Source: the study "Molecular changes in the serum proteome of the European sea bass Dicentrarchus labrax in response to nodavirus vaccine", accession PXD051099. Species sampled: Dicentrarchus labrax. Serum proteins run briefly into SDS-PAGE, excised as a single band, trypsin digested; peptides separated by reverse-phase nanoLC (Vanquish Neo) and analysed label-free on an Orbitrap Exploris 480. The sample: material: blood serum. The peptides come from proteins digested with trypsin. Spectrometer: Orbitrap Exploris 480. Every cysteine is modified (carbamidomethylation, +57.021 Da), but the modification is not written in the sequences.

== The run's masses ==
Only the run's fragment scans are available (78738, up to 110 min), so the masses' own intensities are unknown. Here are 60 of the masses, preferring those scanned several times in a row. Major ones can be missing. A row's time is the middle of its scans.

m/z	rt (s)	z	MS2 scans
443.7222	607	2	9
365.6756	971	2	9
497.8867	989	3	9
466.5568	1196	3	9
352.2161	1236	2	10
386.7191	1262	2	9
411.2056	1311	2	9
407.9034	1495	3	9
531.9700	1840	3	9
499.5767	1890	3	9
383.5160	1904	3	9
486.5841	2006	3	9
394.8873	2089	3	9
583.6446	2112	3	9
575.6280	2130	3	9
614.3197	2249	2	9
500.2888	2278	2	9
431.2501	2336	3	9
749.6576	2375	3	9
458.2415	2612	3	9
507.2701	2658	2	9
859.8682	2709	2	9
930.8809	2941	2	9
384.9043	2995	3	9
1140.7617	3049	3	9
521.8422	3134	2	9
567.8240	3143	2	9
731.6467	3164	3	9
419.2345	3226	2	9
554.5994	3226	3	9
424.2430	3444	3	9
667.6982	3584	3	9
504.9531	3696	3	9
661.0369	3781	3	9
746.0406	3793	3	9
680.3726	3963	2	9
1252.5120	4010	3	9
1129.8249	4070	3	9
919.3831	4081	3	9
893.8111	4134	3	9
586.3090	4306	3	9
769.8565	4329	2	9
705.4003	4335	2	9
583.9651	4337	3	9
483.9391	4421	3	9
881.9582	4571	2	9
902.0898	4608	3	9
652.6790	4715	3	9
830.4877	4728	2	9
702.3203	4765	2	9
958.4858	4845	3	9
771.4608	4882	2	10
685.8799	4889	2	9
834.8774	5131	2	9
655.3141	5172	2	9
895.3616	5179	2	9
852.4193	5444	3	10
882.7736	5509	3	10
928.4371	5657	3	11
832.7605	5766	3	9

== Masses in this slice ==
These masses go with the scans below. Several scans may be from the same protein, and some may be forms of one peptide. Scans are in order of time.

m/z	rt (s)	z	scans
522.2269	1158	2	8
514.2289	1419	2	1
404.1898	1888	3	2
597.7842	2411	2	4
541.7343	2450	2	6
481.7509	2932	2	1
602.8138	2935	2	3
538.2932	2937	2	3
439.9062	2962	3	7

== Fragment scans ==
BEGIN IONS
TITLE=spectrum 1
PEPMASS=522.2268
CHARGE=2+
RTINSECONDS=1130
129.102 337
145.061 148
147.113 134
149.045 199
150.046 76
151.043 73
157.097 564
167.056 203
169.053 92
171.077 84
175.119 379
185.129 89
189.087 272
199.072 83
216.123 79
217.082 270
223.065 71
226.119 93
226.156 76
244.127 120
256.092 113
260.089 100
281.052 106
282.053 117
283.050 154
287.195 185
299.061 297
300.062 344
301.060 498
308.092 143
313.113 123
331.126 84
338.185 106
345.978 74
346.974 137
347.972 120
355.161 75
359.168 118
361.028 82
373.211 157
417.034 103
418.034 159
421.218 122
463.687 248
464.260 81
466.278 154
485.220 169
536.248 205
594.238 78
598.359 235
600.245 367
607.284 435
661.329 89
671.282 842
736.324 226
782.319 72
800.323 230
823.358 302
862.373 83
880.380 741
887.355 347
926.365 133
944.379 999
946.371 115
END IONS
Best hit: VGSEADM[Oxidation]YR
Confidence: 0.99
Peak labels: 129.102 is a2, 157.097 is b2, 175.119 is y1, 226.119 is b3-H2O, 244.127 is b3, 338.185 is y2, 355.161 is b4-H2O, 421.218 is y3-CH4SO, 463.687 is y8-H2O^2, 485.220 is y3, 536.248 is y4-CH4SO, 600.245 is y4, 607.284 is y5-CH4SO, 671.282 is y5, 736.324 is y6-CH4SO, 782.319 is y6-H2O, 800.323 is y6, 823.358 is y7-CH4SO, 880.380 is y8-CH4SO, 887.355 is y7, 926.365 is y8-H2O, 944.379 is y8

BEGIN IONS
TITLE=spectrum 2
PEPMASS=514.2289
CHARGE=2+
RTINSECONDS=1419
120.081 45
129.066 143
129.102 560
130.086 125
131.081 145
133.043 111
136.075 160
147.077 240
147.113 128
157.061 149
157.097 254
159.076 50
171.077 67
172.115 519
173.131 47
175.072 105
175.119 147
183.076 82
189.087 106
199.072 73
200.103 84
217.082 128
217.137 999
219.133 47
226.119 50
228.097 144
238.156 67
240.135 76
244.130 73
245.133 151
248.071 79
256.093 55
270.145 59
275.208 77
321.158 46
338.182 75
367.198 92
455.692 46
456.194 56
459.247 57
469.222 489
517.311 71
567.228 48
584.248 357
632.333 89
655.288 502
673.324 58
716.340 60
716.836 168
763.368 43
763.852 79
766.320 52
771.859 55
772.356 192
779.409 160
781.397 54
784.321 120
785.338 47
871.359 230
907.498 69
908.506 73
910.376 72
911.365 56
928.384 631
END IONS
Against scan 1, the neutral mass is about 16.00 Da lighter. Shared peaks include scan 1's b2, b3, y1 and y2. Moved by the same mass: scan 1's y3 to 469.222, y4 to 584.248, y5 to 655.288, y6 to 784.321, y7 to 871.359.
Best hit: VGSEADMYR
Confidence: 0.99
Peak labels: 129.102 is a2, 136.075 is imm Y, 157.097 is b2, 175.119 is y1, 189.087 is internal SE-CO, 199.072 is internal SE-H2O, 217.082 is internal SE, 226.119 is b3-H2O, 244.130 is b3, 321.158 is y2-NH3, 338.182 is y2, 455.692 is y8-H2O^2, 469.222 is y3, 567.228 is y4-NH3, 584.248 is y4, 655.288 is y5, 766.320 is y6-H2O, 784.321 is y6, 871.359 is y7, 910.376 is y8-H2O, 911.365 is y8-NH3, 928.384 is y8

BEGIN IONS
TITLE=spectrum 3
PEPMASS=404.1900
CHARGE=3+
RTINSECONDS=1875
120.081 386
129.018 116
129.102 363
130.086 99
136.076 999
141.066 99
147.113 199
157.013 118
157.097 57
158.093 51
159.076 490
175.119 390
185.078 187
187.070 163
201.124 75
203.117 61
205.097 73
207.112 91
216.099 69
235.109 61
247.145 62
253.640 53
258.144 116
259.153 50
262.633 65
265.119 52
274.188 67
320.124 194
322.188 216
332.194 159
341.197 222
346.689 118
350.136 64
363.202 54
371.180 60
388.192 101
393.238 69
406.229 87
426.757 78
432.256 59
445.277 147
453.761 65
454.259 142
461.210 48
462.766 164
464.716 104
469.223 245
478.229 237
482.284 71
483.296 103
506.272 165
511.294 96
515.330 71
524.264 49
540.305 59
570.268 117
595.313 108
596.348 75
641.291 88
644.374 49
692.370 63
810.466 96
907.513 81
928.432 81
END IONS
Best hit: KYADYTM[Oxidation]FR
Confidence: 0.99
Peak labels: 120.081 is imm F, 136.076 is imm Y, 158.093 is y1-NH3, 175.119 is y1, 322.188 is y2, 350.136 is internal YAD, 363.202 is b3, 461.210 is b4-NH3, 469.223 is y3, 478.229 is b4, 506.272 is y4-CH4SO, 570.268 is y4, 641.291 is b5

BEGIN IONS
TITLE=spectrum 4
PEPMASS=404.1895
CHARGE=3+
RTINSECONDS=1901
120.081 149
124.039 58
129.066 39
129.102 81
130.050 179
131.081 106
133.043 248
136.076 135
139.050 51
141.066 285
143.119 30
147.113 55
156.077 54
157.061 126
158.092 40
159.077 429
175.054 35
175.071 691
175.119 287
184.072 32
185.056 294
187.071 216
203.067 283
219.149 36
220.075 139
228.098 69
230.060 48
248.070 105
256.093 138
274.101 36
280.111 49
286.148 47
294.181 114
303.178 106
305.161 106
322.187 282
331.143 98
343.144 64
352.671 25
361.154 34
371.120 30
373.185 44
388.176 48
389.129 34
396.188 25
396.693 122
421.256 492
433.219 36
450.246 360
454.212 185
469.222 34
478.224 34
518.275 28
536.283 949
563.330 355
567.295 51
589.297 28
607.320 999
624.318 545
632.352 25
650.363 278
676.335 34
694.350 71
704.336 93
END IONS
The same precursor as scan 3 and at about the same time. Shared peaks include scan 3's b4, y1, y2 and y3.
Best hit: KYADYTM[Oxidation]FR
Confidence: 0.90
Peak labels: 120.081 is imm F, 136.076 is imm Y, 158.092 is y1-NH3, 175.119 is y1, 305.161 is y2-NH3, 322.187 is y2, 469.222 is y3, 478.224 is b4

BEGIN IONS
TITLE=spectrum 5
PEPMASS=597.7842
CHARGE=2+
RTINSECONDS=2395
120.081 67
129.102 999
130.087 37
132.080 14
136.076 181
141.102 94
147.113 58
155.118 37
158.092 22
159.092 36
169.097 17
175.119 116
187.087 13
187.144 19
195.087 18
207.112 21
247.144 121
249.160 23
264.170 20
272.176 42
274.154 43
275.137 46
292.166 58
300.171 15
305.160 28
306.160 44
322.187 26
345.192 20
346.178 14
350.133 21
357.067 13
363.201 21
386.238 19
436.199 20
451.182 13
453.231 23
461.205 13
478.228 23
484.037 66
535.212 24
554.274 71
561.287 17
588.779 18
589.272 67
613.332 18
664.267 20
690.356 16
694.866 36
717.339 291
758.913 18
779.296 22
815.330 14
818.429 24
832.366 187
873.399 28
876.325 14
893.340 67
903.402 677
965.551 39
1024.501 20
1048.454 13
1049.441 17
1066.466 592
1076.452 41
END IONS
Compared with scan 4, the neutral mass is about 15.99 Da lighter. Recurring here: that scan's b4, y1 and y2. Moved by the same mass: that scan's y3 to 453.231.
Best hit: KYADYTMFR
Confidence: 0.99
Peak labels: 120.081 is imm F, 136.076 is imm Y, 158.092 is y1-NH3, 175.119 is y1, 264.170 is a2, 274.154 is b2-H2O, 275.137 is b2-NH3, 292.166 is b2, 305.160 is y2-NH3, 322.187 is y2, 345.192 is b3-H2O, 346.178 is b3-NH3, 350.133 is internal YAD, 363.201 is b3, 436.199 is y3-NH3, 451.182 is internal ADYT, 453.231 is y3, 461.205 is b4-NH3, 478.228 is b4, 554.274 is y4, 588.779 is prec-H2O^2, 589.272 is prec-NH3^2, 717.339 is y5, 832.366 is y6, 903.402 is y7, 1048.454 is y8-H2O, 1049.441 is y8-NH3, 1066.466 is y8

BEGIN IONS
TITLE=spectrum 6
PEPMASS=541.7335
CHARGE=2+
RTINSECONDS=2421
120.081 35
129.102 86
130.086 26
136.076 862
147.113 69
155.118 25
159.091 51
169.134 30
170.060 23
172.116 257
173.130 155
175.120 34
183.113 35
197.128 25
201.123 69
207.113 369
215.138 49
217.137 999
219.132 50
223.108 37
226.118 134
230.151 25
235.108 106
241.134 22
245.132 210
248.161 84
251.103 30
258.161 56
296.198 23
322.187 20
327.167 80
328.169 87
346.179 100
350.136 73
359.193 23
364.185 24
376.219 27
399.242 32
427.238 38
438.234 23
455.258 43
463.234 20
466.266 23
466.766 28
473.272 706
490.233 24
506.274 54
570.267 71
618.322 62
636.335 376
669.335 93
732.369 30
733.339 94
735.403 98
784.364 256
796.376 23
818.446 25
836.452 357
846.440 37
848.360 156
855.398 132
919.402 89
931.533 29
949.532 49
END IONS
Against scan 4, this peptide measures about 128.09 Da lighter. Shared peaks include that scan's y1 and y2. Shifted by that mass: scan 4's b4 to 350.136 (b3 here).
Best hit: YADYTM[Oxidation]FR
Confidence: 0.99
Peak labels: 120.081 is imm F, 136.076 is imm Y, 175.120 is y1, 207.113 is a2, 235.108 is b2, 322.187 is y2, 350.136 is b3, 506.274 is y4-CH4SO, 570.267 is y4, 669.335 is y5-CH4SO, 733.339 is y5, 784.364 is y6-CH4SO, 848.360 is y6, 855.398 is y7-CH4SO, 919.402 is y7
Probably mixed in: MLTVYPQTK/2 at m/z 540.79, with 147.113 is y1, 245.132 is b2, 248.161 is y2, 346.179 is b3, 376.219 is y3, 473.272 is y4, 636.335 is y5, 735.403 is y6, 836.452 is y7, 949.532 is y8

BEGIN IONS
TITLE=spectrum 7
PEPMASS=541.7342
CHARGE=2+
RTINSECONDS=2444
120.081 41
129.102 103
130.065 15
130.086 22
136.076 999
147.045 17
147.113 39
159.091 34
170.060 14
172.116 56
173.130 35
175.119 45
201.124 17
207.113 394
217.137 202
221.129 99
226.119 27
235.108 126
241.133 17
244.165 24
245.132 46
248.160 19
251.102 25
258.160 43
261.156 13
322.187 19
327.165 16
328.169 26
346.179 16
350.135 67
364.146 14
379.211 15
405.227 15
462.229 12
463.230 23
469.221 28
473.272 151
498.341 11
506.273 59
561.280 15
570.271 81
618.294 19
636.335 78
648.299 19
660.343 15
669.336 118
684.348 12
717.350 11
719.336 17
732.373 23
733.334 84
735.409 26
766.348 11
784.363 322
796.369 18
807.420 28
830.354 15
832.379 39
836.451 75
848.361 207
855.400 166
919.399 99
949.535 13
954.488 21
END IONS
The same precursor as scan 6 and at about the same time. The peaks in common include that scan's b2, b3, y1, y2, y4, y5, y6 and y7.
Best hit: YADYTM[Oxidation]FR
Confidence: 0.99
Peak labels: 120.081 is imm F, 136.076 is imm Y, 175.119 is y1, 207.113 is a2, 235.108 is b2, 322.187 is y2, 350.135 is b3, 405.227 is y3-CH4SO, 469.221 is y3, 506.273 is y4-CH4SO, 570.271 is y4, 669.336 is y5-CH4SO, 733.334 is y5, 784.363 is y6-CH4SO, 830.354 is y6-H2O, 848.361 is y6, 855.400 is y7-CH4SO, 919.399 is y7
Probably mixed in: MLTVYPQTK/2 at m/z 540.79, with 147.113 is y1, 245.132 is b2, 248.160 is y2, 346.179 is b3, 473.272 is y4, 636.335 is y5, 735.409 is y6, 836.451 is y7, 949.535 is y8

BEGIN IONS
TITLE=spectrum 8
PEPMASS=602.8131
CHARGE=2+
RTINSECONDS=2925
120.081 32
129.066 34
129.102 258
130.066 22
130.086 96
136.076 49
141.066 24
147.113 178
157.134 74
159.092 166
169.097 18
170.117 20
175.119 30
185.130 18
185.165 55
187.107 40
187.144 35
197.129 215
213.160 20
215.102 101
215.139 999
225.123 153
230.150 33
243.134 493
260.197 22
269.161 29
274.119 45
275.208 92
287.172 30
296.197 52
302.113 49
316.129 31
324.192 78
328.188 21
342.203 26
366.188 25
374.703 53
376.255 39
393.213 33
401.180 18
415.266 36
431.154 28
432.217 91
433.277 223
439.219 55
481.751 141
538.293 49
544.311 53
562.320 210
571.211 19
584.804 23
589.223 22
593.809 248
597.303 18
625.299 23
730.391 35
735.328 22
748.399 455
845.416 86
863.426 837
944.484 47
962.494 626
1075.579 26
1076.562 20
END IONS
Best hit: ELVDWEGTKK
Confidence: 0.99
Peak labels: 129.102 is y1-H2O, 130.086 is y1-NH3, 147.113 is y1, 159.092 is imm W, 185.165 is internal LV-CO, 187.107 is internal VD-CO, 213.160 is internal LV, 215.102 is internal VD, 215.139 is a2, 225.123 is b2-H2O, 230.150 is internal TK, 243.134 is b2, 269.161 is internal GTK-H2O, 274.119 is internal DW-CO, 275.208 is y2, 287.172 is internal GTK, 302.113 is internal DW, 316.129 is internal WE, 324.192 is b3-H2O, 328.188 is internal LVD, 342.203 is b3, 366.188 is y6-NH3^2, 374.703 is y6^2, 376.255 is y3, 401.180 is internal VDW, 415.266 is y4-H2O, 431.154 is internal DWE, 432.217 is y7^2, 433.277 is y4, 439.219 is b4-H2O, 481.751 is y8^2, 538.293 is y9^2, 544.311 is y5-H2O, 562.320 is y5, 593.809 is prec-H2O^2, 625.299 is b5-H2O, 730.391 is y6-H2O, 748.399 is y6, 845.416 is y7-H2O, 863.426 is y7, 944.484 is y8-H2O, 962.494 is y8, 1075.579 is y9

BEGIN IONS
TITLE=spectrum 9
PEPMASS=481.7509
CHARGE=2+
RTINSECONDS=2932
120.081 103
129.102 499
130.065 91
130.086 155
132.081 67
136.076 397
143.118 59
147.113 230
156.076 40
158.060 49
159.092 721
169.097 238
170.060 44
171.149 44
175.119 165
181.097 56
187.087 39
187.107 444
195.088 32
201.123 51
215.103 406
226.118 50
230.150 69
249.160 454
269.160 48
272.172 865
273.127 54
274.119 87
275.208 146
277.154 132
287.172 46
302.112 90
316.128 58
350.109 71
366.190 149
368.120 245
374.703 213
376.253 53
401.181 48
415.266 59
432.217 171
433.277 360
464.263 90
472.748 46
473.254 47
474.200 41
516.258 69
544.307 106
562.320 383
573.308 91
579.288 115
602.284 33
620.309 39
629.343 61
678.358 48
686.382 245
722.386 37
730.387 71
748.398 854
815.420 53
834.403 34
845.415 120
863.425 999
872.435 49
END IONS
Compared with scan 8, the neutral mass is about 242.12 Da lighter. Recurring here: that scan's y2, y3, y4, y5, y6, y6^2, y7 and y7^2.
Best hit: VDWEGTKK
Confidence: 0.99
Peak labels: 129.102 is y1-H2O, 130.086 is y1-NH3, 147.113 is y1, 159.092 is imm W, 187.107 is a2, 215.103 is b2, 230.150 is internal TK, 269.160 is internal GTK-H2O, 274.119 is internal DW-CO, 275.208 is y2, 287.172 is internal GTK, 302.112 is internal DW, 316.128 is internal WE, 366.190 is y6-NH3^2, 374.703 is y6^2, 376.253 is y3, 401.181 is b3, 415.266 is y4-H2O, 432.217 is y7^2, 433.277 is y4, 472.748 is prec-H2O^2, 473.254 is prec-H2O^2 iso1, 474.200 is internal WEGT, 544.307 is y5-H2O, 562.320 is y5, 730.387 is y6-H2O, 748.398 is y6, 845.415 is y7-H2O, 863.425 is y7

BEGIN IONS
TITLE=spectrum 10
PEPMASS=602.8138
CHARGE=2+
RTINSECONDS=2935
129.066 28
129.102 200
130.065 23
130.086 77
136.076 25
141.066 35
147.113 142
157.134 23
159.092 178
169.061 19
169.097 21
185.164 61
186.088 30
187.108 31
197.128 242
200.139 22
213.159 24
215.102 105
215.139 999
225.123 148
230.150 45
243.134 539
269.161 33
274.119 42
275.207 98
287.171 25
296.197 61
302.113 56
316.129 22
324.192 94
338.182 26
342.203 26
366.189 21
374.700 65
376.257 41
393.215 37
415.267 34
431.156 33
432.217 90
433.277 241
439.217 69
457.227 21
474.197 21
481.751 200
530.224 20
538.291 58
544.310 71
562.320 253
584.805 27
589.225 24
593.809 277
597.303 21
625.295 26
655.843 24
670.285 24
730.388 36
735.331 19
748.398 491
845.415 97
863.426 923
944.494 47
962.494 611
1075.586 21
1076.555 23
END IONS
The same precursor as scan 8 and at about the same time. Recurring here: that scan's y6, y6^2, y7, y7^2, y8, y8^2, y9 and y9^2.
Best hit: ELVDWEGTKK
Confidence: 0.99
Peak labels: 129.102 is y1-H2O, 130.086 is y1-NH3, 147.113 is y1, 159.092 is imm W, 185.164 is internal LV-CO, 187.108 is internal VD-CO, 213.159 is internal LV, 215.102 is internal VD, 215.139 is a2, 225.123 is b2-H2O, 230.150 is internal TK, 243.134 is b2, 269.161 is internal GTK-H2O, 274.119 is internal DW-CO, 275.207 is y2, 287.171 is internal GTK, 302.113 is internal DW, 316.129 is internal WE, 324.192 is b3-H2O, 342.203 is b3, 366.189 is y6-NH3^2, 374.700 is y6^2, 376.257 is y3, 415.267 is y4-H2O, 431.156 is internal DWE, 432.217 is y7^2, 433.277 is y4, 439.217 is b4-H2O, 457.227 is b4, 474.197 is internal WEGT, 481.751 is y8^2, 530.224 is internal VDWE, 538.291 is y9^2, 544.310 is y5-H2O, 562.320 is y5, 593.809 is prec-H2O^2, 625.295 is b5-H2O, 730.388 is y6-H2O, 748.398 is y6, 845.415 is y7-H2O, 863.426 is y7, 962.494 is y8, 1075.586 is y9

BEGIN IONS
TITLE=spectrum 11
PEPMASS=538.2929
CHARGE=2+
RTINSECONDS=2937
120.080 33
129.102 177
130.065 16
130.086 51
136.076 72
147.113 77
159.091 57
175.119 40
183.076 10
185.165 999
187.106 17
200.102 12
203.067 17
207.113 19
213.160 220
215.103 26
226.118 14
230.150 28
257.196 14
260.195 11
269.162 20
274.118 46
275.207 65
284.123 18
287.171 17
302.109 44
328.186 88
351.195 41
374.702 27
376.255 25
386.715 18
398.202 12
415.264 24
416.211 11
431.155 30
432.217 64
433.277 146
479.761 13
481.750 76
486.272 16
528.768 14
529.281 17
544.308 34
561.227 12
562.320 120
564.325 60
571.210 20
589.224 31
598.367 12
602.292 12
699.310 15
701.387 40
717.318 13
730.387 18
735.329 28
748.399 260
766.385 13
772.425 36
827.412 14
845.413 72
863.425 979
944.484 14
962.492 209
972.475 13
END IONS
Compared with scan 9, this peptide measures about 113.08 Da heavier. Shared peaks include scan 9's y2, y3, y4, y5, y6, y6^2, y7 and y7^2. Shifted by that mass: scan 9's b2 to 328.186 (b3 here).
Best hit: LVDWEGTKK
Confidence: 0.99
Peak labels: 129.102 is y1-H2O, 130.086 is y1-NH3, 147.113 is y1, 159.091 is imm W, 185.165 is a2, 187.106 is internal VD-CO, 213.160 is b2, 215.103 is internal VD, 230.150 is internal TK, 257.196 is y2-H2O, 269.162 is internal GTK-H2O, 275.207 is y2, 287.171 is internal GTK, 328.186 is b3, 374.702 is y6^2, 376.255 is y3, 415.264 is y4-H2O, 416.211 is internal EGTK, 431.155 is internal DWE, 432.217 is y7^2, 433.277 is y4, 481.750 is y8^2, 544.308 is y5-H2O, 562.320 is y5, 730.387 is y6-H2O, 748.399 is y6, 845.413 is y7-H2O, 863.425 is y7, 944.484 is y8-H2O, 962.492 is y8

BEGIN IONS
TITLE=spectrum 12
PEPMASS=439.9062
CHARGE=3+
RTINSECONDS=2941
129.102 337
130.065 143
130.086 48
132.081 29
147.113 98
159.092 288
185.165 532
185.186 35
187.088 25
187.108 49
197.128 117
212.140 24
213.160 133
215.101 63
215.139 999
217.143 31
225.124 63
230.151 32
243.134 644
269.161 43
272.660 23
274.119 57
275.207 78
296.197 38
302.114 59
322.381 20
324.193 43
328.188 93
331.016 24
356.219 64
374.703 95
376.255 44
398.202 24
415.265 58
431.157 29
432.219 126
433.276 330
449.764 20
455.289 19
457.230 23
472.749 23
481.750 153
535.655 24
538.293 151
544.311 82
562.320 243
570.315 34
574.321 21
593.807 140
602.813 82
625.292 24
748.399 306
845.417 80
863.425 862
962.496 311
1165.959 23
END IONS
Relative to scan 10, this peptide measures about 113.08 Da heavier. The peaks in common include scan 10's y5, y6, y6^2, y7, y7^2, y8, y8^2 and y9^2. Shifted by that mass: that scan's b2 to 356.219 (b3 here), b3 to 455.289 (b4 here), b4 to 570.315 (b5 here).
Best hit: IELVDWEGTKK
Confidence: 0.99
Peak labels: 129.102 is y1-H2O, 130.086 is y1-NH3, 147.113 is y1, 159.092 is imm W, 185.165 is internal LV-CO, 187.108 is internal VD-CO, 212.140 is internal TK-H2O, 213.160 is internal LV, 215.101 is internal VD, 215.139 is a2, 217.143 is y4^2, 225.124 is b2-H2O, 230.151 is internal TK, 243.134 is b2, 272.660 is y5-H2O^2, 274.119 is internal DW-CO, 275.207 is y2, 302.114 is internal DW, 328.188 is internal LVD, 356.219 is b3, 374.703 is y6^2, 376.255 is y3, 415.265 is y4-H2O, 431.157 is internal DWE, 432.219 is y7^2, 433.276 is y4, 455.289 is b4, 457.230 is internal ELVD, 472.749 is y8-H2O^2, 481.750 is y8^2, 538.293 is y9^2, 544.311 is y5-H2O, 562.320 is y5, 570.315 is b5, 593.807 is y10-H2O^2, 602.813 is y10^2, 748.399 is y6, 845.417 is y7-H2O, 863.425 is y7, 962.496 is y8

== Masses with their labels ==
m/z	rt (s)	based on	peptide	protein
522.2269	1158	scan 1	VGSEADM[Oxidation]YR	Fibrinogen gamma chain (A0A8C4IIX8)
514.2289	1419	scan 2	VGSEADMYR	Fibrinogen gamma chain (A0A8C4IIX8)
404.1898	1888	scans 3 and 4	KYADYTM[Oxidation]FR	Fibrinogen gamma chain (A0A8C4IIX8)
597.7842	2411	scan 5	KYADYTMFR	Fibrinogen gamma chain (A0A8C4IIX8)
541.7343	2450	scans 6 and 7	YADYTM[Oxidation]FR	Fibrinogen gamma chain (A0A8C4IIX8)
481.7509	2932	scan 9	VDWEGTKK	Fibrinogen gamma chain (A0A8C4IIX8)
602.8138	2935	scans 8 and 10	ELVDWEGTKK	Fibrinogen gamma chain (A0A8C4IIX8)
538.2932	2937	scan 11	LVDWEGTKK	Fibrinogen gamma chain (A0A8C4IIX8)
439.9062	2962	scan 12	IELVDWEGTKK	Fibrinogen gamma chain (A0A8C4IIX8)

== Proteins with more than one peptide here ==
- Scans 1, 2, 3, 4, 5, 6, 7, 8, 9, 10, 11 and 12: 7 peptides of Fibrinogen gamma chain (A0A8C4IIX8). These scans cover residues 268-295 of its 431 residues.